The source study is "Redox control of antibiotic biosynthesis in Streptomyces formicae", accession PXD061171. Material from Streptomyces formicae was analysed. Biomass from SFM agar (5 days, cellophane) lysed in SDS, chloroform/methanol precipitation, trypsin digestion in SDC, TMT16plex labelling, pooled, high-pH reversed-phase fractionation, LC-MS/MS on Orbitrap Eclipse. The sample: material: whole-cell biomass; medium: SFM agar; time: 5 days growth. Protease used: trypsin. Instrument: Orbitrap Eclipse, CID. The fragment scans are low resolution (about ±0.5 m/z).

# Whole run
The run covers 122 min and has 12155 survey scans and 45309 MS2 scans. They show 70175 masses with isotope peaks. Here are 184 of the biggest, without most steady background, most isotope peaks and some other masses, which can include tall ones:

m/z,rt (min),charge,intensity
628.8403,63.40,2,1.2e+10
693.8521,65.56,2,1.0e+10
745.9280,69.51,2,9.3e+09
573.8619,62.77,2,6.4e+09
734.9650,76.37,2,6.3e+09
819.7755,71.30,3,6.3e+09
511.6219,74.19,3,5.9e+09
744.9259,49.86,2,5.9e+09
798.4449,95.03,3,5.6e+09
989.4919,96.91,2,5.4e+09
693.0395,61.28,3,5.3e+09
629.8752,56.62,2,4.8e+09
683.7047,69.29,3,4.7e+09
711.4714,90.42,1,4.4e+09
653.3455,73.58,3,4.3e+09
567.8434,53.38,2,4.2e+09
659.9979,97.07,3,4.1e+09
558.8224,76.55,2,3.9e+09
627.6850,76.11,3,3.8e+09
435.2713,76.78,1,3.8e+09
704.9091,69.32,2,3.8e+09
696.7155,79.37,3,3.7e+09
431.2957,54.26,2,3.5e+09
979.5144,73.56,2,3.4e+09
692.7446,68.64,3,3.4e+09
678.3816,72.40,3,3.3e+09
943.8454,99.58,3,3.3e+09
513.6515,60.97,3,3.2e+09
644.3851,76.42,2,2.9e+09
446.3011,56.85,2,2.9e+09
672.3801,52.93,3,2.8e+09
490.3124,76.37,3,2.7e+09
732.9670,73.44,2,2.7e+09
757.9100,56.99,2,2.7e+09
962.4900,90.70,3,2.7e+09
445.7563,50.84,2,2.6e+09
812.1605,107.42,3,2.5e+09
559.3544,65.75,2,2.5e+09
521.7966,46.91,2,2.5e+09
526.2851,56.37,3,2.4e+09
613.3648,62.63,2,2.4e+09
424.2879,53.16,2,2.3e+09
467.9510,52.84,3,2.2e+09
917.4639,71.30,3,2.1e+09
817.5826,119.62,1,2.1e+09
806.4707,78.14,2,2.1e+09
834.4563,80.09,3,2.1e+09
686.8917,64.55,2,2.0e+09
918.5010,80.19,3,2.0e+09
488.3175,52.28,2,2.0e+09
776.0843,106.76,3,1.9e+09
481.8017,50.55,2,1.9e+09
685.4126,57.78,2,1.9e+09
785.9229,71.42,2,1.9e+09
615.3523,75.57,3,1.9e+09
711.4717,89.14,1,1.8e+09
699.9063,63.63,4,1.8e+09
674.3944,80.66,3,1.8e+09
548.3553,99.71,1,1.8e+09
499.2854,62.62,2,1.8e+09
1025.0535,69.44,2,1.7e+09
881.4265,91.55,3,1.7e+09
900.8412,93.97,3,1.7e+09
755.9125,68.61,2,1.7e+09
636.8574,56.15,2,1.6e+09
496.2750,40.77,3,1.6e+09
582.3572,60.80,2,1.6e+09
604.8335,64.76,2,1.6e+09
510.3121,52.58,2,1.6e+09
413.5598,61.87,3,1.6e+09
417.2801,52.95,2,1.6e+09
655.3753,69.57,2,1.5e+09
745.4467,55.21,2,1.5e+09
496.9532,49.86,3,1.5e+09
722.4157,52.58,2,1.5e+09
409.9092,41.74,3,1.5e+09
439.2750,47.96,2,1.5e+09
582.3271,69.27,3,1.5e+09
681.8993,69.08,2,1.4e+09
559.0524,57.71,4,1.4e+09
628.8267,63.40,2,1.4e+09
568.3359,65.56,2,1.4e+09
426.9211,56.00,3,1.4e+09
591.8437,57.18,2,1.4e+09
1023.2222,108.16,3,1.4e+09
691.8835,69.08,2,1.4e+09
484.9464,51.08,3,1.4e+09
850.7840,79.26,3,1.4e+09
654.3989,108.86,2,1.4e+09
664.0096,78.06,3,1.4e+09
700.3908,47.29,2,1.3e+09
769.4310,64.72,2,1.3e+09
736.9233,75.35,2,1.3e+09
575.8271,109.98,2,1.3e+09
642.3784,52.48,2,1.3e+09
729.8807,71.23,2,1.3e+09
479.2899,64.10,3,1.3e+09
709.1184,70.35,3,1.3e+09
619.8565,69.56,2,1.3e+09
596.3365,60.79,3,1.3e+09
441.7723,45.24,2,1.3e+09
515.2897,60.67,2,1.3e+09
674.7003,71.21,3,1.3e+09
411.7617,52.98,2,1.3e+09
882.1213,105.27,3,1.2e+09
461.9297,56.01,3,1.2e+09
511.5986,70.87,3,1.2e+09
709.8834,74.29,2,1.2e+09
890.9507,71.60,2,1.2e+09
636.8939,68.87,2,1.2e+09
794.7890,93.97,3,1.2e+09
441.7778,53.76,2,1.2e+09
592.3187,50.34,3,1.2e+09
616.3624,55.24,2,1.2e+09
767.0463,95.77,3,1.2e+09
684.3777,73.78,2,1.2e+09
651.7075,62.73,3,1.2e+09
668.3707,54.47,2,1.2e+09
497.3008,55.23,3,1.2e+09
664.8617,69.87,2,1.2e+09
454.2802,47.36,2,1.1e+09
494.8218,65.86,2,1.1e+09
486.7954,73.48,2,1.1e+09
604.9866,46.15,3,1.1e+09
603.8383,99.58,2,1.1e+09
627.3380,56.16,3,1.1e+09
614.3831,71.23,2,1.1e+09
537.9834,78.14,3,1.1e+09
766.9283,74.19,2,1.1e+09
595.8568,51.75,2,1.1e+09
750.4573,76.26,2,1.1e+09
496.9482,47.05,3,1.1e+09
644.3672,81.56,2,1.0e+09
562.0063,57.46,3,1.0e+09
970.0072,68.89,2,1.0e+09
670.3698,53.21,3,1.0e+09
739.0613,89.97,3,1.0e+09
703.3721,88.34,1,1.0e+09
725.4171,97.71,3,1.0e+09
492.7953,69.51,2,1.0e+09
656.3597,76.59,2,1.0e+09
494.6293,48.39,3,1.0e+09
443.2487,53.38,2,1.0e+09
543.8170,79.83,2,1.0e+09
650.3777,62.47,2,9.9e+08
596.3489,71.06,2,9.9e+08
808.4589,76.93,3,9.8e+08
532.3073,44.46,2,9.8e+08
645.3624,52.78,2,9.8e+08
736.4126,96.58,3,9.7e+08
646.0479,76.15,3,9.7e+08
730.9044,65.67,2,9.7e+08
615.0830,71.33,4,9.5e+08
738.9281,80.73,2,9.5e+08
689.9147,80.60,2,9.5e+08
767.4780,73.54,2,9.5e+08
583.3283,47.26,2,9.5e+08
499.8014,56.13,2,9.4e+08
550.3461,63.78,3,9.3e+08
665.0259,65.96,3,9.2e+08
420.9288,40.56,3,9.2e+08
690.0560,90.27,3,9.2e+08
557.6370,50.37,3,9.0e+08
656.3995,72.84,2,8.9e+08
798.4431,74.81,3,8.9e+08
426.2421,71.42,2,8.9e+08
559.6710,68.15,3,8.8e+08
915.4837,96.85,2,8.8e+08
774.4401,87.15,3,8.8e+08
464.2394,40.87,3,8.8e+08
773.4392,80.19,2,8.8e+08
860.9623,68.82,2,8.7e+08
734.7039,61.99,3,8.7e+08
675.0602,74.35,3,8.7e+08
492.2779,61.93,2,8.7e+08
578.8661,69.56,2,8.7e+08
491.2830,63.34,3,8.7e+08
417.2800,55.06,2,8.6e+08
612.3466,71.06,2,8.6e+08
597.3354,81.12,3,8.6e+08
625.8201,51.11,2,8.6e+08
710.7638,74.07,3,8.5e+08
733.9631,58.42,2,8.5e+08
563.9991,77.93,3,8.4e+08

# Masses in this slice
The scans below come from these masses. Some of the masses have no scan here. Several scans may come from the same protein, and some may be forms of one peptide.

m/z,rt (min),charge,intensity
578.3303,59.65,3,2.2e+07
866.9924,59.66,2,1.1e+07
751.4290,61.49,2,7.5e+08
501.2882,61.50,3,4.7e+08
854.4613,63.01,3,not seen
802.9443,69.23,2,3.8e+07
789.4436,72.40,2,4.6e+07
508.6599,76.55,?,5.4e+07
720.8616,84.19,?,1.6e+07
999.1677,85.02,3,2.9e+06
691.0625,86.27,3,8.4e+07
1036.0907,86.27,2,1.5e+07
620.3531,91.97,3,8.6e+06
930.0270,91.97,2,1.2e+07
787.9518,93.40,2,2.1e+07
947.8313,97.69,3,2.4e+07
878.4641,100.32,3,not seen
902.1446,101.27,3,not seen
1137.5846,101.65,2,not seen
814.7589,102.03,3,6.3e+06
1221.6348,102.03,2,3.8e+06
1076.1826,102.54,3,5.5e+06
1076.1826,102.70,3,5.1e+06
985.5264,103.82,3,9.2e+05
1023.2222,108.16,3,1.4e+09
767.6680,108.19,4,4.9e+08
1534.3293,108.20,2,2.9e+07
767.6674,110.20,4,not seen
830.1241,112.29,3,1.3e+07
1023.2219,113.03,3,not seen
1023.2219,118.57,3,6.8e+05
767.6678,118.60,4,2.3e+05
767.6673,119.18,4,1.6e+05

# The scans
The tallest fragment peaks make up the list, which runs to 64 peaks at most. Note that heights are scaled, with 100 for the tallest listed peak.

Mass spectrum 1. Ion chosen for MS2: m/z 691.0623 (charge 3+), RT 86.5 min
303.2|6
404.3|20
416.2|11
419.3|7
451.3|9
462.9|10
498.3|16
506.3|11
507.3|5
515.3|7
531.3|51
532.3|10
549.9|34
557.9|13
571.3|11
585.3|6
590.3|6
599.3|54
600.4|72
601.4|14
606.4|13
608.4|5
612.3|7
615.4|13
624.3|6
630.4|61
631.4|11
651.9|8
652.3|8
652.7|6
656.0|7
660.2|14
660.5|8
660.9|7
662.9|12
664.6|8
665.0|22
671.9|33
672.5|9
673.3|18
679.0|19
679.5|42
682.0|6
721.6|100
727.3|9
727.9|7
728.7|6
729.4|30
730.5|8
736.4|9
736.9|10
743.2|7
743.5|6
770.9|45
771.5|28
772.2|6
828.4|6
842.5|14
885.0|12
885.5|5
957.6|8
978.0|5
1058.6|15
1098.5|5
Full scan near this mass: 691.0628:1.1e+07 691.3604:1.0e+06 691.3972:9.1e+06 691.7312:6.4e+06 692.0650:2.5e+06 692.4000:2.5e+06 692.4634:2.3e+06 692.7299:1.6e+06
Likeliest peptide: (tmtpro)-VPVPTGSATDLVVDLQR - 99%
Source protein: NAD-dependent glyceraldehyde-3-phosphate dehydrogenase (KY5_1871c, A0A291Q5A1)
Peaks accounted for: y2 303.2; y3 416.2; y4 531.3; y5 630.4; y6 729.4; y7 842.5; y8 957.6; y9 1058.6; y14²⁺ 736.9; b1 404.3; b3 600.4; b9²⁺ 557.9; b10²⁺ 615.4; b11²⁺ 671.9; b12²⁺ 721.6; b13²⁺ 770.9; b14²⁺ 828.4; b15²⁺ 885.0; y5-H2O 612.3; y13-H2O²⁺ 679.0; b4-H2O 679.5; b8-H2O²⁺ 498.3; b10-H2O²⁺ 606.4; b11-H2O²⁺ 662.9; y4 13C 532.3; b3 13C 601.4; y5 13C 631.4; y6 13C 730.5

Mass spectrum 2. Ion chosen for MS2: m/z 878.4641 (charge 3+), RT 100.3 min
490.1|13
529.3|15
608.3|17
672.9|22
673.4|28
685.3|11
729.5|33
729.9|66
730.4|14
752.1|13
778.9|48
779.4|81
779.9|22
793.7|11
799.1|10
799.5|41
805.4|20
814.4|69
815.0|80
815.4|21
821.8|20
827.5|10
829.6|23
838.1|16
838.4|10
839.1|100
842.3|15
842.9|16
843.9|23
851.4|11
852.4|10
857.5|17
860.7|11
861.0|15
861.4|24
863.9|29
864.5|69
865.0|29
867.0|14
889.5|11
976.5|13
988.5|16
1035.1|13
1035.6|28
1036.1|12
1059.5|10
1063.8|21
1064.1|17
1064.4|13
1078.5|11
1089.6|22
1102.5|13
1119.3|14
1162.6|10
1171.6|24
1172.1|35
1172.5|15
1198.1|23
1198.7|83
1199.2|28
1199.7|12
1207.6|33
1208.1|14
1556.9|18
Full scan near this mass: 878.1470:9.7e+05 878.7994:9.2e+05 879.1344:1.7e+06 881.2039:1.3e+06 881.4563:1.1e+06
Likeliest peptide: (tmtpro)-ALLEQGADIEIVAVNDLGDTATT - 60%; other - 40%
Source protein: NAD-dependent glyceraldehyde-3-phosphate dehydrogenase (KY5_1871c, A0A291Q5A1), if the peptide is right
Peaks accounted for: b8 1102.5; b11²⁺ 729.5; b12 1556.9; b12²⁺ 779.4; b13²⁺ 814.4; b14²⁺ 864.5; b17²⁺ 1035.6; b18²⁺ 1063.8; b20²⁺ 1172.1; b21²⁺ 1207.6; y5-H2O 490.1; y10-H2O 988.5; b20-H2O²⁺ 1162.6; b21-H2O²⁺ 1198.1

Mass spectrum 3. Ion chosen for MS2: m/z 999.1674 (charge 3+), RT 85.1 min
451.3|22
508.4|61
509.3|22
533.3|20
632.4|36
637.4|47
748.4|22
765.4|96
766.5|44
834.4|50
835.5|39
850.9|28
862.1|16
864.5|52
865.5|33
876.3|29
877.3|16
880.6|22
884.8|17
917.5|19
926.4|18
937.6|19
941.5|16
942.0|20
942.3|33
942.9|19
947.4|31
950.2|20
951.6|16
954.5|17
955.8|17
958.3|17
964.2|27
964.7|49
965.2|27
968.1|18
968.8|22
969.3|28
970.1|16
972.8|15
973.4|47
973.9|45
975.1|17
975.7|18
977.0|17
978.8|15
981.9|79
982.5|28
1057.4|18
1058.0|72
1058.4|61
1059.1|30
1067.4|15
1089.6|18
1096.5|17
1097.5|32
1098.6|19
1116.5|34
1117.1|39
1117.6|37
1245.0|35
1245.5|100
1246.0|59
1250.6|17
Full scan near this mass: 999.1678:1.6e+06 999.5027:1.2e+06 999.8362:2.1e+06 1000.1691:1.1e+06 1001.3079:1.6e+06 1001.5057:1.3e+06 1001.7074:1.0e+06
Likeliest peptide: (tmtpro)-DIVSDPASC(cam)TFDSSLTMVQEGK(tmtpro) - 90%
Source protein: NAD-dependent glyceraldehyde-3-phosphate dehydrogenase (KY5_1871c, A0A291Q5A1)
Peaks accounted for: y1 451.3; y2 508.4; y3 637.4; y4 765.4; y5 864.5; y7 1096.5; b2 533.3; b3 632.4; b5 834.4; b8 1089.6; b13²⁺ 850.9; b18²⁺ 1116.5; b20²⁺ 1245.0; b15-H2O²⁺ 941.5; y2 13C 509.3; y4 13C 766.5; y5 13C 865.5

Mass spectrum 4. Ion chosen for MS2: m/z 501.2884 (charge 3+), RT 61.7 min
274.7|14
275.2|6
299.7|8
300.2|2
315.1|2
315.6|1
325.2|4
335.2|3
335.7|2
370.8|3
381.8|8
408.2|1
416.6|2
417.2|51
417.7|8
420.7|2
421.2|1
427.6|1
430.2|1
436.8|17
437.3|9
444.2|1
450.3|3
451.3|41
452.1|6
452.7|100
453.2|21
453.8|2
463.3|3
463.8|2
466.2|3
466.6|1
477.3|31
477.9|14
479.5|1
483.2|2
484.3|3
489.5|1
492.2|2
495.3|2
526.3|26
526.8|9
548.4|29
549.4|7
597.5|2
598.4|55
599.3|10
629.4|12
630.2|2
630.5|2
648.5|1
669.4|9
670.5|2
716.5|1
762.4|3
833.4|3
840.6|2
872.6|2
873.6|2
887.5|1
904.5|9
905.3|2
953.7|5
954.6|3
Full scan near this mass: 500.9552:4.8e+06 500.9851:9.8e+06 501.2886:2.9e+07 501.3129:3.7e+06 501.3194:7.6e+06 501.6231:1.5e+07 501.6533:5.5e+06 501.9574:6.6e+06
Likeliest peptide: (tmtpro)-DEVNAAFK(tmtpro) - 99%
Source protein: NAD-dependent glyceraldehyde-3-phosphate dehydrogenase (KY5_1871c, A0A291Q5A1)
Peaks accounted for: y1 451.3; y2 598.4; y2²⁺ 299.7; y3 669.4; y4²⁺ 370.8; y6 953.7; y6²⁺ 477.3; b4 762.4; b4²⁺ 381.8; b5 833.4; b5²⁺ 417.2; b6 904.5; b6²⁺ 452.7; b7²⁺ 526.3; y1 13C 452.1; y2 13C 599.3; y3 13C 670.5; b6 13C 905.3; y6 13C 954.6

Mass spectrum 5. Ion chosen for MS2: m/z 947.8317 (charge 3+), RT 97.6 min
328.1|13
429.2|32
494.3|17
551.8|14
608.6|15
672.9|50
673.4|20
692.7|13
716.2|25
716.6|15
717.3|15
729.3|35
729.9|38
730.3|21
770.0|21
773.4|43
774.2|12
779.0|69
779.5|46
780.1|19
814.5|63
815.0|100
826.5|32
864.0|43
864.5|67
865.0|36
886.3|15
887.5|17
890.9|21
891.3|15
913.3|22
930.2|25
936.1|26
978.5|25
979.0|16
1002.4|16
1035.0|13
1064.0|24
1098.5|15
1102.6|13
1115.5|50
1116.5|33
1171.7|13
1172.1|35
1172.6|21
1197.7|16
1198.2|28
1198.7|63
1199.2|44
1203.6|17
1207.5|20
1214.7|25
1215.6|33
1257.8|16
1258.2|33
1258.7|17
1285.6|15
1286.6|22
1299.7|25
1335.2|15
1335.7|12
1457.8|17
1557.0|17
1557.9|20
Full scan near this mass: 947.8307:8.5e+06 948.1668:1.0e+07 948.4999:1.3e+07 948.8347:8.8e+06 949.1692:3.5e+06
Likeliest peptide: (tmtpro)-ALLEQGADIEIVAVNDLGDTATTAH - 90%
Source protein: NAD-dependent glyceraldehyde-3-phosphate dehydrogenase (KY5_1871c, A0A291Q5A1)
Peaks accounted for: y3 328.1; y4 429.2; y7 716.2; y8 773.4; y9 886.3; y11 1115.5; y12 1214.7; y13 1285.6; y14²⁺ 692.7; b8 1102.6; b9 1215.6; b11 1457.8; b12 1557.0; b12²⁺ 779.0; b14²⁺ 864.5; b16²⁺ 978.5; b17²⁺ 1035.0; b18²⁺ 1064.0; b20²⁺ 1171.7; b21²⁺ 1207.5; b22²⁺ 1257.8; y11-NH3 1098.5; b9-H2O 1197.7; b12-H2O²⁺ 770.0; b21-H2O²⁺ 1198.2; y11 13C 1116.5; b12 13C 1557.9

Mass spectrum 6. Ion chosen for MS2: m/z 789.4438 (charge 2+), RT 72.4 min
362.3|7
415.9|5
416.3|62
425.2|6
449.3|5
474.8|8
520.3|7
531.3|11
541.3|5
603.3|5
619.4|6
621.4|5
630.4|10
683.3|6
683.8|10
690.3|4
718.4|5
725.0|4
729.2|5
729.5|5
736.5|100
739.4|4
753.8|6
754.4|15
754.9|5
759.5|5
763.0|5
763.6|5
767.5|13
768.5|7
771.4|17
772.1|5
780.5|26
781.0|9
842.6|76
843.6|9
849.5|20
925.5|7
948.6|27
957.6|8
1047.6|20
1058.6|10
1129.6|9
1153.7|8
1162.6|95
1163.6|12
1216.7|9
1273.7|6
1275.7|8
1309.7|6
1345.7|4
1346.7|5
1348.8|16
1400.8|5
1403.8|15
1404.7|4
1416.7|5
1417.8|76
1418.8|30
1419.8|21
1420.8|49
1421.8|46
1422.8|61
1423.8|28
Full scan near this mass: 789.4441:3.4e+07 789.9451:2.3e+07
Against scan 1, this peptide measures about 493.29 Da lighter. Recurring here: scan 1's y3, y4, y5, y6, y7, y8 and y9.
Likeliest peptide: (tmtpro)-GSATDLVVDLQR - 99%
Source protein: NAD-dependent glyceraldehyde-3-phosphate dehydrogenase (KY5_1871c, A0A291Q5A1)
Peaks accounted for: y3 416.3; y4 531.3; y5 630.4; y6 729.5; y7 842.6; y8 957.6; y9 1058.6; y10 1129.6; y11 1216.7; b1 362.3; b2 449.3; b3 520.3; b4 621.4; b5 736.5; b6 849.5; b7 948.6; b8 1047.6; b9 1162.6; b10 1275.7; b11 1403.8; b4-H2O 603.3; b5-H2O 718.4; prec-H2O²⁺ 780.5; y7 13C 843.6; b9 13C 1163.6; b11 13C 1404.7

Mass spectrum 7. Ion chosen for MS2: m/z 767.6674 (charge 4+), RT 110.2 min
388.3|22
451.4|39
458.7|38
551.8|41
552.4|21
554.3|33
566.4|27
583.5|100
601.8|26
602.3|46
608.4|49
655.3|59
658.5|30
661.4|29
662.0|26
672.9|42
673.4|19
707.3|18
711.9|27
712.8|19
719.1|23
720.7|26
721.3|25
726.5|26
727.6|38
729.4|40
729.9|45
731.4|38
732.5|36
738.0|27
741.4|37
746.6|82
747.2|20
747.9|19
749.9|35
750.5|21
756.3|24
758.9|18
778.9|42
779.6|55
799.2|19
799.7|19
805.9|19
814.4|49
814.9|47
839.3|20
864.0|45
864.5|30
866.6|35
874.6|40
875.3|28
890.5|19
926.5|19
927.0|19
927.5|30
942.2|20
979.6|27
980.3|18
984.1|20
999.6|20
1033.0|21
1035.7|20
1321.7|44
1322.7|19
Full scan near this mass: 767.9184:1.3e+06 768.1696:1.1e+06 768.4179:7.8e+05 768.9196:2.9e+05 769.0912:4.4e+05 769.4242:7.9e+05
Against scan 5, the neutral mass is about 226.17 Da heavier. Moved by the same mass: scan 5's y3 to 554.3 (y5 here), y4 to 655.3 (y6 here), y8 to 999.6 (y10 here).
Likeliest peptide: (tmtpro)-ALLEQGADIEIVAVNDLGDTATTAHLL - 90%
Source protein: NAD-dependent glyceraldehyde-3-phosphate dehydrogenase (KY5_1871c, A0A291Q5A1)
Peaks accounted for: y5 554.3; y6 655.3; y7 726.5; y10 999.6; y14²⁺ 720.7; y15²⁺ 756.3; y18²⁺ 927.0; b3 602.3; b4 731.4; b13²⁺ 814.4; b14²⁺ 864.0; y14-H2O²⁺ 711.9

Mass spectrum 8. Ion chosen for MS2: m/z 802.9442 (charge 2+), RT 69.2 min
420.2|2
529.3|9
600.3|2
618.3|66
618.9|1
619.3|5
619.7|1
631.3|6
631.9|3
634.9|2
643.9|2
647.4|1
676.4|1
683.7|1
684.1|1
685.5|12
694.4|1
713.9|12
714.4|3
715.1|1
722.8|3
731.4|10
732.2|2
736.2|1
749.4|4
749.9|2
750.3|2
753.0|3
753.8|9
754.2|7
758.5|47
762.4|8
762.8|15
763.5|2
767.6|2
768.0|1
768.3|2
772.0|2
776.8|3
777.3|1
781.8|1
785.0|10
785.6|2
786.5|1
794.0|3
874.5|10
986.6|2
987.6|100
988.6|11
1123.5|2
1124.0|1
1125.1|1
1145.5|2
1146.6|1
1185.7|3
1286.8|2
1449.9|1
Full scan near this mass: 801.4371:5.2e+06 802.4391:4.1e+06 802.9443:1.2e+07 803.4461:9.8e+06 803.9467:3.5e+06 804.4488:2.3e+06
Likeliest peptide: (tmtpro)-AAAENIIPTTTGAA - 90%
Source protein: NAD-dependent glyceraldehyde-3-phosphate dehydrogenase (KY5_1871c, A0A291Q5A1)
Peaks accounted for: y7 618.3; y8 731.4; b6 874.5; b7 987.6; b9 1185.7; y7-H2O 600.3; y8-NH3 714.4; prec-H2O²⁺ 794.0; b7 13C 988.6

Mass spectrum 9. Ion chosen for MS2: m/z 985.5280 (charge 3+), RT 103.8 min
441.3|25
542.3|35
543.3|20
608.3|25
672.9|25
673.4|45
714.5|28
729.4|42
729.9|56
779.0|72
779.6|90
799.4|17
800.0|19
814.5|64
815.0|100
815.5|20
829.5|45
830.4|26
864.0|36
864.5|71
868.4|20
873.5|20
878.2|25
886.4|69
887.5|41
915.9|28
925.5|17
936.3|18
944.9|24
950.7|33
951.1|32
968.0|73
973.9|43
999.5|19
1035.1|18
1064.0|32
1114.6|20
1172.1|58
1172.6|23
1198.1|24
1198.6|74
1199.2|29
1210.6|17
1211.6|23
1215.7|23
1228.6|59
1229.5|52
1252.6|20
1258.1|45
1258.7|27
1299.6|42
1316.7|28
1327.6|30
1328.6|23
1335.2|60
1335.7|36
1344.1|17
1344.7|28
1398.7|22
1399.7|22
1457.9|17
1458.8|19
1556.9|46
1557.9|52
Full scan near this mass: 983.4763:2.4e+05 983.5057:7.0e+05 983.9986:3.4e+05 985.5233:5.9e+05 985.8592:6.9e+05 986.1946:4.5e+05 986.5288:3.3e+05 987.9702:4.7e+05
Compared with scan 7, the neutral mass is about 113.08 Da lighter. Recurring here: scan 7's b13²⁺ and b14²⁺. Moved by the same mass: that scan's y5 to 441.3 (y4 here), y6 to 542.3 (y5 here), y10 to 886.4 (y9 here).
Likeliest peptide: (tmtpro)-ALLEQGADIEIVAVNDLGDTATTAHL - 99%
Source protein: NAD-dependent glyceraldehyde-3-phosphate dehydrogenase (KY5_1871c, A0A291Q5A1)
Peaks accounted for: y4 441.3; y5 542.3; y7 714.5; y8 829.5; y9 886.4; y10 999.5; y11 1114.6; y12 1228.6; y13 1327.6; y14 1398.7; b9 1215.7; b9²⁺ 608.3; b10 1344.7; b10²⁺ 672.9; b11 1457.9; b12 1556.9; b13²⁺ 814.5; b14²⁺ 864.0; b17²⁺ 1035.1; b18²⁺ 1064.0; b20²⁺ 1172.1; b22²⁺ 1258.1; b24²⁺ 1344.1; y9-H2O 868.4; y12-H2O 1210.6; y12-NH3 1211.6; y8 13C 830.4; y9 13C 887.5; y12 13C 1229.5; y13 13C 1328.6; y14 13C 1399.7; b11 13C 1458.8; b12 13C 1557.9

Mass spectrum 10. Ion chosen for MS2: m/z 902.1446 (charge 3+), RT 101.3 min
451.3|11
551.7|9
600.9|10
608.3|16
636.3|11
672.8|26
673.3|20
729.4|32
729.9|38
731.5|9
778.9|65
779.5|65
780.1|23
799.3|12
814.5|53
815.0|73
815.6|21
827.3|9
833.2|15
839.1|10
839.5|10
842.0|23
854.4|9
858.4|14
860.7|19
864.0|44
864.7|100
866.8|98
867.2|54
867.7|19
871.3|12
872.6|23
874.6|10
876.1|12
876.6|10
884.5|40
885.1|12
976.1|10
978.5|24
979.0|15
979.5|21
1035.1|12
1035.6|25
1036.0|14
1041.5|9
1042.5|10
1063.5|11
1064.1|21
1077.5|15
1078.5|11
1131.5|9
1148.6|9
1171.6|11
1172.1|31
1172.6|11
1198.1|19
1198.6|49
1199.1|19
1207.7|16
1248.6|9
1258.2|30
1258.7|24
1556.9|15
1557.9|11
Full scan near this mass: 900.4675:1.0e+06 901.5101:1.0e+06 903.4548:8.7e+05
Compared with scan 5, this peptide measures about 137.06 Da lighter. Shared peaks include that scan's b12, b12²⁺, b14²⁺, b18²⁺ and b20²⁺. Shifted by that mass: scan 5's y8 to 636.3 (y7 here), y11 to 978.5 (y10 here), y12 to 1077.5 (y11 here), y13 to 1148.6 (y12 here).
Likeliest peptide: (tmtpro)-ALLEQGADIEIVAVNDLGDTATTA - 90%
Source protein: NAD-dependent glyceraldehyde-3-phosphate dehydrogenase (KY5_1871c, A0A291Q5A1)
Peaks accounted for: y7 636.3; y10 978.5; y11 1077.5; y12 1148.6; b4 731.5; b11²⁺ 729.4; b12 1556.9; b12²⁺ 778.9; b13²⁺ 814.5; b14²⁺ 864.0; b17²⁺ 1035.6; b18²⁺ 1064.1; b20²⁺ 1172.1; b21-H2O²⁺ 1198.1; y11 13C 1078.5; b12 13C 1557.9

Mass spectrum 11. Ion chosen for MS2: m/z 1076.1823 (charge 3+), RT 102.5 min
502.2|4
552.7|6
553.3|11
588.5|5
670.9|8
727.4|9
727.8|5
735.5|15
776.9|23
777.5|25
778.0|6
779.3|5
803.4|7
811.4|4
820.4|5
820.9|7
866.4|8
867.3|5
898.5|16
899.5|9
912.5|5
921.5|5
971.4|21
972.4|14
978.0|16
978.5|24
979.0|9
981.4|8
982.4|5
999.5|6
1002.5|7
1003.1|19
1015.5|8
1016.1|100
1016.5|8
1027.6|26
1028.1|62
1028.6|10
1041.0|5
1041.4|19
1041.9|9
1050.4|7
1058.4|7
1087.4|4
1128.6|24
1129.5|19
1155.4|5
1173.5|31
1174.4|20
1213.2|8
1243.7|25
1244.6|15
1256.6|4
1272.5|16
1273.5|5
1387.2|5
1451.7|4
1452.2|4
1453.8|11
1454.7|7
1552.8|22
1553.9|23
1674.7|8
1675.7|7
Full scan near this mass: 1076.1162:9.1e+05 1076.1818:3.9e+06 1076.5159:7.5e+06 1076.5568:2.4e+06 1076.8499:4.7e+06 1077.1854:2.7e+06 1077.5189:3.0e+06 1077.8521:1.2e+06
Likeliest peptide: (tmtpro)-GILFYTEDPIVSSDIVSDPASC(cam)TFDSS - 90%
Source protein: NAD-dependent glyceraldehyde-3-phosphate dehydrogenase (KY5_1871c, A0A291Q5A1)
Peaks accounted for: y7 803.4; y9 971.4; y11 1173.5; y12 1272.5; y16 1674.7; b3 588.5; b4 735.5; b5 898.5; b6 999.5; b8 1243.7; b10 1453.8; b10²⁺ 727.4; b11 1552.8; b14²⁺ 921.5; b15²⁺ 978.5; b16²⁺ 1027.6; y11-H2O 1155.4; b14-H2O²⁺ 912.5; b7 or b18²⁺ 1128.6; b5 13C 899.5; y9 13C 972.4; y11 13C 1174.4; b8 13C 1244.6; y12 13C 1273.5; b10 13C 1454.7; b11 13C 1553.9; y16 13C 1675.7

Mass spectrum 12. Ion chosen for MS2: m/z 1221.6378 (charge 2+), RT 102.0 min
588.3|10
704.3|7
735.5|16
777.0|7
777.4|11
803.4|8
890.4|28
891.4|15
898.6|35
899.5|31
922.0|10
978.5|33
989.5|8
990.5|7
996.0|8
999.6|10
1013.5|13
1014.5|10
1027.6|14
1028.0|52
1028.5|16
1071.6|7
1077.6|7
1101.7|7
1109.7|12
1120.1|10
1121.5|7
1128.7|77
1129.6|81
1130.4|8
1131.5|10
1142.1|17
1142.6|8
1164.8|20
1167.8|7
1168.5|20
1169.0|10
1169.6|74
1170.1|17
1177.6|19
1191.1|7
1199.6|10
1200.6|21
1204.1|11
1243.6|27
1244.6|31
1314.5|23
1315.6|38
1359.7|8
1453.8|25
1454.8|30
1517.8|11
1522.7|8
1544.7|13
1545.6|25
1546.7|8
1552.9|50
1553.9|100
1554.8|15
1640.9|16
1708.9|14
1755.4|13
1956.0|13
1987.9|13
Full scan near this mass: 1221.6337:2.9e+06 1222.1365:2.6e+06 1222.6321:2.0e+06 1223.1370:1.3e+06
Relative to scan 11, this peptide measures about 784.26 Da lighter. Recurring here: that scan's b3, b4, b5, b6, b8, b10 and b11. Shifted by that mass: that scan's y16 to 890.4 (y9 here).
Likeliest peptide: (tmtpro)-GILFYTEDPIVSSDIVSDPA - 90%
Source protein: NAD-dependent glyceraldehyde-3-phosphate dehydrogenase (KY5_1871c, A0A291Q5A1)
Peaks accounted for: y8 803.4; y9 890.4; y10 989.5; y12 1199.6; y13 1314.5; y15 1544.7; b3 588.3; b4 735.5; b5 898.6; b6 999.6; b7 1128.7; b8 1243.6; b10 1453.8; b11 1552.9; b13-H2O 1708.9; y9 13C 891.4

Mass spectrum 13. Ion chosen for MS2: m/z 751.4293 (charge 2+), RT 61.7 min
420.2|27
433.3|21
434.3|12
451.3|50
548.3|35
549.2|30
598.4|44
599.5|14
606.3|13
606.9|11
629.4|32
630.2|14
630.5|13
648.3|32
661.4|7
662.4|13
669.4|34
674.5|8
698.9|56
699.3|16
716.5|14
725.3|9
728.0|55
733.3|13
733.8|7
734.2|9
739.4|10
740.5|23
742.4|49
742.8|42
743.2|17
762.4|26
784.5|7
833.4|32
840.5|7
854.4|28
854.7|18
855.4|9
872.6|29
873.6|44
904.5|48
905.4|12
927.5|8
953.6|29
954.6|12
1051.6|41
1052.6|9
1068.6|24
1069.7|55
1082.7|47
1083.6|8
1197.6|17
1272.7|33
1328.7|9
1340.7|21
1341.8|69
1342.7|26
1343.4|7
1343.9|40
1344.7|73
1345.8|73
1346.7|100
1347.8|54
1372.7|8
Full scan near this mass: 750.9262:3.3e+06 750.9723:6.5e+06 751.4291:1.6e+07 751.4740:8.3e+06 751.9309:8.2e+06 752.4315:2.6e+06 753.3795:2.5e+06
Same neutral mass as scan 4, at another charge and at about the same time. The peaks in common include scan 4's b4, b5, b6, y1, y2, y3 and y6.
Likeliest peptide: (tmtpro)-DEVNAAFK(tmtpro) - 99%
Source protein: NAD-dependent glyceraldehyde-3-phosphate dehydrogenase (KY5_1871c, A0A291Q5A1)
Peaks accounted for: y1 451.3; y2 598.4; y3 669.4; y4 740.5; y6 953.6; y7 1082.7; b1 420.2; b3 648.3; b4 762.4; b5 833.4; b6 904.5; b7 1051.6; y1-H2O 433.3; prec-H2O²⁺ 742.4; y2 13C 599.5; b6 13C 905.4; y6 13C 954.6; b7 13C 1052.6; y7 13C 1083.6

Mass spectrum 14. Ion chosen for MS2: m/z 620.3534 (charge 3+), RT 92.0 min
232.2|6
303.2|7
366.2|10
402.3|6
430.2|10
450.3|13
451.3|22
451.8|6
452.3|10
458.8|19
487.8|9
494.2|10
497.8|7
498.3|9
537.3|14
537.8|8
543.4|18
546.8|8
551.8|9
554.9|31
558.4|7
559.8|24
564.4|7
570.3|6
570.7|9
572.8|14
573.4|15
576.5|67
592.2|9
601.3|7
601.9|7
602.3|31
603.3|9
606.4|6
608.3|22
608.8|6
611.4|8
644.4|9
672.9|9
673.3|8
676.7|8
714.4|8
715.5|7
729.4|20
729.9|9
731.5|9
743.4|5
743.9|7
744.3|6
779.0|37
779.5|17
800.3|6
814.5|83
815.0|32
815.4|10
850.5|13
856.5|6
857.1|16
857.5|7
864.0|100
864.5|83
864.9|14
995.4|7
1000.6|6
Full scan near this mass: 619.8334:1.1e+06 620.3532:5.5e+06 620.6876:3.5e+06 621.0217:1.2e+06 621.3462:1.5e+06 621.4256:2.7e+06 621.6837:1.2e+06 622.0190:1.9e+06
Relative to scan 10, the neutral mass is about 845.37 Da lighter. Recurring here: scan 10's b4, b11²⁺, b12²⁺, b13²⁺ and b14²⁺. Moved by the same mass: scan 10's y11 to 232.2 (y2 here), y12 to 303.2 (y3 here).
Likeliest peptide: (tmtpro)-ALLEQGADIEIVAVN - 90%
Source protein: NAD-dependent glyceraldehyde-3-phosphate dehydrogenase (KY5_1871c, A0A291Q5A1)
Peaks accounted for: y2 232.2; y3 303.2; y4 402.3; y6 644.4; y10 1000.6; b3 602.3; b4 731.5; b7²⁺ 494.2; b8²⁺ 551.8; b9²⁺ 608.3; b10²⁺ 672.9; b11²⁺ 729.4; b12²⁺ 779.0; b13²⁺ 814.5; b14²⁺ 864.0; y5-NH3 498.3; b3 13C 603.3

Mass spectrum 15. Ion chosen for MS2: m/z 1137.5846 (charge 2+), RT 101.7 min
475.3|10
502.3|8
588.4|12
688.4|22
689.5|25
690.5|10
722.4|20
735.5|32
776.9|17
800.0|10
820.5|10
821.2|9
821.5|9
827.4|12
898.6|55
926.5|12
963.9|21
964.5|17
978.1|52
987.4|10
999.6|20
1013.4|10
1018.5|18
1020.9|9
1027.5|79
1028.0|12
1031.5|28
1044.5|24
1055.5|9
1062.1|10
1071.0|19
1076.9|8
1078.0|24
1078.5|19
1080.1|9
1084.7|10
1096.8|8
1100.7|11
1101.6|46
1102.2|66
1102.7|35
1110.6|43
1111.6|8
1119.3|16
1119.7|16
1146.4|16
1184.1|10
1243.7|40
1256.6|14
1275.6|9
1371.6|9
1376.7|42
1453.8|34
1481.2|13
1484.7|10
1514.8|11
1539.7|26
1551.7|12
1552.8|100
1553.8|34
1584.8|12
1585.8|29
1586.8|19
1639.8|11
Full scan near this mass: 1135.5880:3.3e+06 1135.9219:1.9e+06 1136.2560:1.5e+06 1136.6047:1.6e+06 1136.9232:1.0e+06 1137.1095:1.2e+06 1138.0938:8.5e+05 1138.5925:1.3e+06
Against scan 12, this peptide measures about 168.11 Da lighter. Recurring here: scan 12's b3, b4, b5, b6, b8, b10 and b11. Shifted by that mass: scan 12's y9 to 722.4 (y7 here), y12 to 1031.5 (y10 here), y15 to 1376.7 (y13 here).
Likeliest peptide: (tmtpro)-GILFYTEDPIVSSDIVSD - 99%
Source protein: NAD-dependent glyceraldehyde-3-phosphate dehydrogenase (KY5_1871c, A0A291Q5A1)
Peaks accounted for: y7 722.4; y10 1031.5; y12 1275.6; y13 1376.7; y14 1539.7; b2 475.3; b3 588.4; b4 735.5; b5 898.6; b6 999.6; b8 1243.7; b10 1453.8; b11 1552.8; b12 1639.8; b7-H2O 1110.6; a7 1100.7; b7-H2O 13C 1111.6; b11 13C 1553.8

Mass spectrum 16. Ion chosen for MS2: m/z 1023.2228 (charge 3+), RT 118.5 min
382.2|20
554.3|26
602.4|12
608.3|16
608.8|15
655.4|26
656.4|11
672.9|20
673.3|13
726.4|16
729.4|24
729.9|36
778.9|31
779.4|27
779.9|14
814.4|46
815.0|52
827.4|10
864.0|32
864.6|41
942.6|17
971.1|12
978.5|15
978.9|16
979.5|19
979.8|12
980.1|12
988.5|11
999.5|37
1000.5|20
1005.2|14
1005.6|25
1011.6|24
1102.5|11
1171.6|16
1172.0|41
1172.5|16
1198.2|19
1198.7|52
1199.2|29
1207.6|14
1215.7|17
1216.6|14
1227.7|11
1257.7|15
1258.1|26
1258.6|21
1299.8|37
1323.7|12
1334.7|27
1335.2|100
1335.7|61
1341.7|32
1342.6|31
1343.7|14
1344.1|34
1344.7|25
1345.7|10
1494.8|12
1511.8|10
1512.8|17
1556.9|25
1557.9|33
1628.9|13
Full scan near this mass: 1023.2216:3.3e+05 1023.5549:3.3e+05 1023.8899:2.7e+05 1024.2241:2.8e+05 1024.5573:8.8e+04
The same neutral mass as scan 7, at another charge, but 8 min later. The peaks in common include scan 7's b3, b14²⁺, y5, y6, y7 and y10.
Likeliest peptide: (tmtpro)-ALLEQGADIEIVAVNDLGDTATTAHLL - 99%
Source protein: NAD-dependent glyceraldehyde-3-phosphate dehydrogenase (KY5_1871c, A0A291Q5A1)
Peaks accounted for: y3 382.2; y5 554.3; y6 655.4; y7 726.4; y8 827.4; y9 942.6; y10 999.5; y12 1227.7; y13 1341.7; y15 1511.8; b3 602.4; b8 1102.5; b9 1215.7; b10 1344.7; b10²⁺ 672.9; b11²⁺ 729.4; b12 1556.9; b12²⁺ 778.9; b13²⁺ 815.0; b14²⁺ 864.0; b16²⁺ 978.5; b20²⁺ 1172.0; b21²⁺ 1207.6; b22²⁺ 1258.1; b24²⁺ 1344.1; y13-H2O 1323.7; b21-H2O²⁺ 1198.2; b24-H2O²⁺ 1334.7; y6 13C 656.4; y10 13C 1000.5; b9 13C 1216.6; y13 13C 1342.6; b10 13C 1345.7

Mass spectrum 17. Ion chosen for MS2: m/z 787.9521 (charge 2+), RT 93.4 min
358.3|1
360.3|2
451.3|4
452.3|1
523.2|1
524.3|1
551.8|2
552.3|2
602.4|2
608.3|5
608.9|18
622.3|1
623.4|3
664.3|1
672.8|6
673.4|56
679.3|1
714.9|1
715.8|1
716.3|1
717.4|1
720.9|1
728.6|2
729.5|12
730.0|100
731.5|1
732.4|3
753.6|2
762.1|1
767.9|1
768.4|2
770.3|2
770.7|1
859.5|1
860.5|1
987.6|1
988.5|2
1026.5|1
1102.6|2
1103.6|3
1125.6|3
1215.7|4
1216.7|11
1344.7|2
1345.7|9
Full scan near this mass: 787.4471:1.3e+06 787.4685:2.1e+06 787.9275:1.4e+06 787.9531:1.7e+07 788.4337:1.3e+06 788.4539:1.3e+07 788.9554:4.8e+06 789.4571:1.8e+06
Relative to scan 16, the neutral mass is about 1492.76 Da lighter. Recurring here: scan 16's b8, b9 and b10.
Likeliest peptide: (tmtpro)-ALLEQGADIEIV - 90%
Source protein: NAD-dependent glyceraldehyde-3-phosphate dehydrogenase (KY5_1871c, A0A291Q5A1)
Peaks accounted for: y3 360.3; b7 987.6; b8 1102.6; b9 1215.7; b10 1344.7

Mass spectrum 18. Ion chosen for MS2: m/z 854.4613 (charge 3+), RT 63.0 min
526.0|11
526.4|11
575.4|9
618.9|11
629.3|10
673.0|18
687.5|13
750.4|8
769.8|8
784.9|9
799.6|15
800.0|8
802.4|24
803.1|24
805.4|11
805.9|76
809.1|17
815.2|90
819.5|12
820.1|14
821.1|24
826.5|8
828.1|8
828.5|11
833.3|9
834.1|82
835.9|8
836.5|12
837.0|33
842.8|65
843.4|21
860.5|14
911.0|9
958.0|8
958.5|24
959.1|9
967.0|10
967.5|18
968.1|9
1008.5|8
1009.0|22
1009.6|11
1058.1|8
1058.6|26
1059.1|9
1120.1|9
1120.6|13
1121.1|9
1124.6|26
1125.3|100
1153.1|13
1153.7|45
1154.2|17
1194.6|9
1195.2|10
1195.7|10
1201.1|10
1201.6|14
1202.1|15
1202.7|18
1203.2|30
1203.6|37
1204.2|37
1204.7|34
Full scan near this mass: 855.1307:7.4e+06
Likeliest peptide: (tmtpro)-LK(tmtpro)AEVSHTEDTITVDGHT - 99%
Source protein: NAD-dependent glyceraldehyde-3-phosphate dehydrogenase (KY5_1871c, A0A291Q5A1)
Peaks accounted for: y6 629.3; y8 843.4; y9 958.5; y15²⁺ 821.1; b4²⁺ 526.0; b5²⁺ 575.4; b6²⁺ 618.9; b7²⁺ 687.5; b9²⁺ 802.4; b12²⁺ 967.0; b15²⁺ 1124.6; b16²⁺ 1153.1; b17³⁺ 815.2; b13-H2O²⁺ 1008.5; b14-H2O²⁺ 1058.1

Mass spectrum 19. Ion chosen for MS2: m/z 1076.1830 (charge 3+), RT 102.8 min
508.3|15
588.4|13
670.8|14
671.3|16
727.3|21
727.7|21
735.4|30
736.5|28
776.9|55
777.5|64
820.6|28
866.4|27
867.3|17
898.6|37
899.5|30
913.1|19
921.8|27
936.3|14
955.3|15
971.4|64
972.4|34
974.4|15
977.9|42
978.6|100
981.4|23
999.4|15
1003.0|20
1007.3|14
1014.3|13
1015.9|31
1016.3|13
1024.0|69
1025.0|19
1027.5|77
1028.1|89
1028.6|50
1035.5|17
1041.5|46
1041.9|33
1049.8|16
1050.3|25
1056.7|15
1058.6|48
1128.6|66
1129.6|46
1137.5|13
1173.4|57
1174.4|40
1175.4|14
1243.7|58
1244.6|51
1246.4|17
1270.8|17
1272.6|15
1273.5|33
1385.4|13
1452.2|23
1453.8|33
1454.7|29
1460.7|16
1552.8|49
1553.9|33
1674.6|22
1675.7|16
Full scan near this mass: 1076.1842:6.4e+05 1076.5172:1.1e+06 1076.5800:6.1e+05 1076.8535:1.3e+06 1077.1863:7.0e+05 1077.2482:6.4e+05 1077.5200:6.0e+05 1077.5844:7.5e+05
The same precursor as scan 11 and at about the same time. The peaks in common include scan 11's b10, b11, b14²⁺, b16²⁺, y9, y11, y12 and y16.
Likeliest peptide: (tmtpro)-GILFYTEDPIVSSDIVSDPASC(cam)TFDSS - 90%
Source protein: NAD-dependent glyceraldehyde-3-phosphate dehydrogenase (KY5_1871c, A0A291Q5A1)
Peaks accounted for: y9 971.4; y11 1173.4; y12 1272.6; y16 1674.6; b3 588.4; b4 735.4; b5 898.6; b8 1243.7; b10 1453.8; b11 1552.8; b12²⁺ 820.6; b14²⁺ 921.8; b15²⁺ 977.9; b16²⁺ 1027.5; b24²⁺ 1460.7; b18²⁺ or b7 1128.6; y9 13C 972.4; y11 13C 1174.4; b8 13C 1244.6; b10 13C 1454.7; b11 13C 1553.9; y16 13C 1675.7

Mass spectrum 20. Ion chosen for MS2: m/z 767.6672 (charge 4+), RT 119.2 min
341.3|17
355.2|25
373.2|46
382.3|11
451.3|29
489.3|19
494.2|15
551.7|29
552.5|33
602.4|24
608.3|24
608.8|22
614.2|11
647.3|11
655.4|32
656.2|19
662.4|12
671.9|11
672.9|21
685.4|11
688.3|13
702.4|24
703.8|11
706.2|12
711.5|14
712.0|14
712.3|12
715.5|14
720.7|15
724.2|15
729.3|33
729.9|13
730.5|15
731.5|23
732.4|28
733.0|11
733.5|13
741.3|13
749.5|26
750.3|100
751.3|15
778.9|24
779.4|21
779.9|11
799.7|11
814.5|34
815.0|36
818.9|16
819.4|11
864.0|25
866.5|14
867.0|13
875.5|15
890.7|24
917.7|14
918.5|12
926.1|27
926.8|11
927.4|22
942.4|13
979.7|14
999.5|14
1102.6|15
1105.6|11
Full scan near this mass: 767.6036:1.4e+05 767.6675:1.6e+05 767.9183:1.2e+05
Same precursor as scan 7, but 9 min later. Shared peaks include scan 7's b3, b4, b13²⁺, b14²⁺, y6 and y10.
Likeliest peptide: (tmtpro)-ALLEQGADIEIVAVNDLGDTATTAHLL - 90%
Source protein: NAD-dependent glyceraldehyde-3-phosphate dehydrogenase (KY5_1871c, A0A291Q5A1)
Peaks accounted for: y3 382.3; y6 655.4; y9 942.4; y10 999.5; b2 489.3; b3 602.4; b4 731.5; b8 1102.6; b13²⁺ 814.5; b14²⁺ 864.0

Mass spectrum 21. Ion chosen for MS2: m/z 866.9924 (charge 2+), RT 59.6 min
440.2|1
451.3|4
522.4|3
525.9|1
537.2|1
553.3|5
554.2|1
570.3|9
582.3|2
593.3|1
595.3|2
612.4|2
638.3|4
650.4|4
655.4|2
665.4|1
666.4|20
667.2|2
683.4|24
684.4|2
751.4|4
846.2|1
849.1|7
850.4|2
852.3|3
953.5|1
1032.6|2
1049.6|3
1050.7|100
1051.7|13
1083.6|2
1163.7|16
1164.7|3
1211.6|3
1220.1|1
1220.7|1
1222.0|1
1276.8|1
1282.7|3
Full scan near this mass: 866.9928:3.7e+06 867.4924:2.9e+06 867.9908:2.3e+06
Likeliest peptide: AAAENIIPTTTGAAK(tmtpro) - 99%
Source protein: NAD-dependent glyceraldehyde-3-phosphate dehydrogenase (KY5_1871c, A0A291Q5A1)
Peaks accounted for: y1 451.3; y2 522.4; y4 650.4; y5 751.4; y8 1050.7; y9 1163.7; b6 570.3; b7 683.4; b11 1083.6; b13 1211.6; b14 1282.7; b5-NH3 440.2; b6-NH3 553.3; b7-H2O 665.4; b7-NH3 666.4; b6-NH3 13C 554.2; b7-NH3 13C 667.2; b7 13C 684.4; y8 13C 1051.7; y9 13C 1164.7

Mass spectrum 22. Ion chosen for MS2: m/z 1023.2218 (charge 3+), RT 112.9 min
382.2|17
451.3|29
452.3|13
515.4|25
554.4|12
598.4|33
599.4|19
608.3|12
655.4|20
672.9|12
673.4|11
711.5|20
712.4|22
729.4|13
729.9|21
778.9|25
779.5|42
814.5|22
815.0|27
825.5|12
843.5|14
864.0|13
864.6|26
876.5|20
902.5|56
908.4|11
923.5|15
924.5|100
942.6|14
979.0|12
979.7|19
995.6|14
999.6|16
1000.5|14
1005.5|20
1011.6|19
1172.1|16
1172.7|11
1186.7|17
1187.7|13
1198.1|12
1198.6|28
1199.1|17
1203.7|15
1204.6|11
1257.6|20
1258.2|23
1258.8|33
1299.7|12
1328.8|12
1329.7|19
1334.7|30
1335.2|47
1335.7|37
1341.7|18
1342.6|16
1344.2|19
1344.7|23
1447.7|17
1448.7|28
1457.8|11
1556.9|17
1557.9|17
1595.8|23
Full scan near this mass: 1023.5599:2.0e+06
Same precursor as scan 16, but 6 min earlier. The peaks in common include that scan's b22²⁺, b24²⁺, y3, y5, y6, y9, y10 and y13.
Likeliest peptide: (tmtpro)-ALLEQGADIEIVAVNDLGDTATTAHLL - 90%
Source protein: NAD-dependent glyceraldehyde-3-phosphate dehydrogenase (KY5_1871c, A0A291Q5A1)
Peaks accounted for: y3 382.2; y5 554.4; y6 655.4; y9 942.6; y10 999.6; y13 1341.7; b10 1344.7; b11 1457.8; b12 1556.9; b13²⁺ 814.5; b14²⁺ 864.0; b16²⁺ 979.0; b20²⁺ 1172.1; b22²⁺ 1258.2; b24²⁺ 1344.2; y9-H2O 924.5; b24-H2O²⁺ 1334.7; y13 13C 1342.6; b12 13C 1557.9

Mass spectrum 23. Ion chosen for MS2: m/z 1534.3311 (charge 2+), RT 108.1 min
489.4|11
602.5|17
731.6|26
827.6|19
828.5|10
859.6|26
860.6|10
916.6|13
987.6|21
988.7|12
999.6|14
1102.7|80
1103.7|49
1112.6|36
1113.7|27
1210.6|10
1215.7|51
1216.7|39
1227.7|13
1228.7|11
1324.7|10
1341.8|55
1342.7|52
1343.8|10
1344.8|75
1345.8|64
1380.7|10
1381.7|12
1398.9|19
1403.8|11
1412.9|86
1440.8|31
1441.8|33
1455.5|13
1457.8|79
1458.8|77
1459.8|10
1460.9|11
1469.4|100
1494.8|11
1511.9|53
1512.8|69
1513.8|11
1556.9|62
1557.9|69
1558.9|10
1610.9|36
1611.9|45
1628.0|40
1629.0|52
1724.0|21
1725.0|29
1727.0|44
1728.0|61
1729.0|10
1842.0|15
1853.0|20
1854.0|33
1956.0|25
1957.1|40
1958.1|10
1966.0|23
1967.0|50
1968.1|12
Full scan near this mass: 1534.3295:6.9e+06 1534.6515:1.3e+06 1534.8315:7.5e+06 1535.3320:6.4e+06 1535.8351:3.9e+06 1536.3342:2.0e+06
Same neutral mass as scan 16, at another charge, but 10 min earlier. Recurring here: scan 16's b9, b10, b12, y8, y10, y12, y13 and y15.
Likeliest peptide: (tmtpro)-ALLEQGADIEIVAVNDLGDTATTAHLL - 99%
Source protein: NAD-dependent glyceraldehyde-3-phosphate dehydrogenase (KY5_1871c, A0A291Q5A1)
Peaks accounted for: y8 827.6; y10 999.6; y11 1112.6; y12 1227.7; y13 1341.8; y14 1440.8; y15 1511.9; y16 1610.9; y17 1724.0; y18 1853.0; y19 1966.0; b2 489.4; b3 602.5; b4 731.6; b5 859.6; b6 916.6; b7 987.6; b8 1102.7; b9 1215.7; b10 1344.8; b11 1457.8; b12 1556.9; b13 1628.0; b14 1727.0; b16 1956.0; y12-NH3 1210.6; y13-NH3 1324.7; y15-NH3 1494.8; y8 13C 828.5; b5 13C 860.6; b7 13C 988.7; b8 13C 1103.7; y11 13C 1113.7; b9 13C 1216.7; y12 13C 1228.7; y13 13C 1342.7; b10 13C 1345.8; y14 13C 1441.8; b11 13C 1458.8; b12 13C 1557.9

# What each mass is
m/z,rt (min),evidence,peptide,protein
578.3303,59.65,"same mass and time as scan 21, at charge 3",AAAENIIPTTTGAAK(tmtpro),NAD-dependent glyceraldehyde-3-phosphate dehydrogenase (A0A291Q5A1)
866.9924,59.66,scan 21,AAAENIIPTTTGAAK(tmtpro),NAD-dependent glyceraldehyde-3-phosphate dehydrogenase (A0A291Q5A1)
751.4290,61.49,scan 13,(tmtpro)-DEVNAAFK(tmtpro),NAD-dependent glyceraldehyde-3-phosphate dehydrogenase (A0A291Q5A1)
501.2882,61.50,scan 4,(tmtpro)-DEVNAAFK(tmtpro),NAD-dependent glyceraldehyde-3-phosphate dehydrogenase (A0A291Q5A1)
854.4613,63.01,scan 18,(tmtpro)-LK(tmtpro)AEVSHTEDTITVDGHT,NAD-dependent glyceraldehyde-3-phosphate dehydrogenase (A0A291Q5A1)
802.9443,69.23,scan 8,(tmtpro)-AAAENIIPTTTGAA,NAD-dependent glyceraldehyde-3-phosphate dehydrogenase (A0A291Q5A1)
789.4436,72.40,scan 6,(tmtpro)-GSATDLVVDLQR,NAD-dependent glyceraldehyde-3-phosphate dehydrogenase (A0A291Q5A1)
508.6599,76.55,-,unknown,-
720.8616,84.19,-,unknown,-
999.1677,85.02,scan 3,(tmtpro)-DIVSDPASC(cam)TFDSSLTMVQEGK(tmtpro),NAD-dependent glyceraldehyde-3-phosphate dehydrogenase (A0A291Q5A1)
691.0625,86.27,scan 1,(tmtpro)-VPVPTGSATDLVVDLQR,NAD-dependent glyceraldehyde-3-phosphate dehydrogenase (A0A291Q5A1)
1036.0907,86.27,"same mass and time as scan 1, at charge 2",(tmtpro)-VPVPTGSATDLVVDLQR,NAD-dependent glyceraldehyde-3-phosphate dehydrogenase (A0A291Q5A1)
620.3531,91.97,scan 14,(tmtpro)-ALLEQGADIEIVAVN,NAD-dependent glyceraldehyde-3-phosphate dehydrogenase (A0A291Q5A1)
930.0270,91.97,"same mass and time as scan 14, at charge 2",(tmtpro)-ALLEQGADIEIVAVN,NAD-dependent glyceraldehyde-3-phosphate dehydrogenase (A0A291Q5A1)
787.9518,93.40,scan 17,(tmtpro)-ALLEQGADIEIV,NAD-dependent glyceraldehyde-3-phosphate dehydrogenase (A0A291Q5A1)
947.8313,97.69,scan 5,(tmtpro)-ALLEQGADIEIVAVNDLGDTATTAH,NAD-dependent glyceraldehyde-3-phosphate dehydrogenase (A0A291Q5A1)
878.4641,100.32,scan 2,(tmtpro)-ALLEQGADIEIVAVNDLGDTATT (uncertain),"NAD-dependent glyceraldehyde-3-phosphate dehydrogenase (A0A291Q5A1), if the peptide is right"
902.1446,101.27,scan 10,(tmtpro)-ALLEQGADIEIVAVNDLGDTATTA,NAD-dependent glyceraldehyde-3-phosphate dehydrogenase (A0A291Q5A1)
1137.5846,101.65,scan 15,(tmtpro)-GILFYTEDPIVSSDIVSD,NAD-dependent glyceraldehyde-3-phosphate dehydrogenase (A0A291Q5A1)
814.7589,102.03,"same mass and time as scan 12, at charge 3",(tmtpro)-GILFYTEDPIVSSDIVSDPA,NAD-dependent glyceraldehyde-3-phosphate dehydrogenase (A0A291Q5A1)
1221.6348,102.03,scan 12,(tmtpro)-GILFYTEDPIVSSDIVSDPA,NAD-dependent glyceraldehyde-3-phosphate dehydrogenase (A0A291Q5A1)
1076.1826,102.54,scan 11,(tmtpro)-GILFYTEDPIVSSDIVSDPASC(cam)TFDSS,NAD-dependent glyceraldehyde-3-phosphate dehydrogenase (A0A291Q5A1)
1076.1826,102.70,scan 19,(tmtpro)-GILFYTEDPIVSSDIVSDPASC(cam)TFDSS,NAD-dependent glyceraldehyde-3-phosphate dehydrogenase (A0A291Q5A1)
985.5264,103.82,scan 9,(tmtpro)-ALLEQGADIEIVAVNDLGDTATTAHL,NAD-dependent glyceraldehyde-3-phosphate dehydrogenase (A0A291Q5A1)
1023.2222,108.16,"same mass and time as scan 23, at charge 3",(tmtpro)-ALLEQGADIEIVAVNDLGDTATTAHLL,NAD-dependent glyceraldehyde-3-phosphate dehydrogenase (A0A291Q5A1)
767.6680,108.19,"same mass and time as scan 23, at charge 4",(tmtpro)-ALLEQGADIEIVAVNDLGDTATTAHLL,NAD-dependent glyceraldehyde-3-phosphate dehydrogenase (A0A291Q5A1)
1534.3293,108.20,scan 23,(tmtpro)-ALLEQGADIEIVAVNDLGDTATTAHLL,NAD-dependent glyceraldehyde-3-phosphate dehydrogenase (A0A291Q5A1)
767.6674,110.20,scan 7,(tmtpro)-ALLEQGADIEIVAVNDLGDTATTAHLL,NAD-dependent glyceraldehyde-3-phosphate dehydrogenase (A0A291Q5A1)
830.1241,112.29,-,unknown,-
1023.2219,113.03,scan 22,(tmtpro)-ALLEQGADIEIVAVNDLGDTATTAHLL,NAD-dependent glyceraldehyde-3-phosphate dehydrogenase (A0A291Q5A1)
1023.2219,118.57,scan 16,(tmtpro)-ALLEQGADIEIVAVNDLGDTATTAHLL,NAD-dependent glyceraldehyde-3-phosphate dehydrogenase (A0A291Q5A1)
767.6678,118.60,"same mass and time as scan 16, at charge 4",(tmtpro)-ALLEQGADIEIVAVNDLGDTATTAHLL,NAD-dependent glyceraldehyde-3-phosphate dehydrogenase (A0A291Q5A1)
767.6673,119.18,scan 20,(tmtpro)-ALLEQGADIEIVAVNDLGDTATTAHLL,NAD-dependent glyceraldehyde-3-phosphate dehydrogenase (A0A291Q5A1)

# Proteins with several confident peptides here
- Scans 1, 3, 4, 5, 6, 7, 8, 9, 10, 11, 12, 13, 14, 15, 16, 17, 18, 19, 20, 21, 22 and 23: 16 peptides of NAD-dependent glyceraldehyde-3-phosphate dehydrogenase (KY5_1871c, A0A291Q5A1). These scans cover residues 20-46, 55-72, 201-215, 235-251, 256-263 and 273-307 of its 336 residues. Scan 2 may belong here too.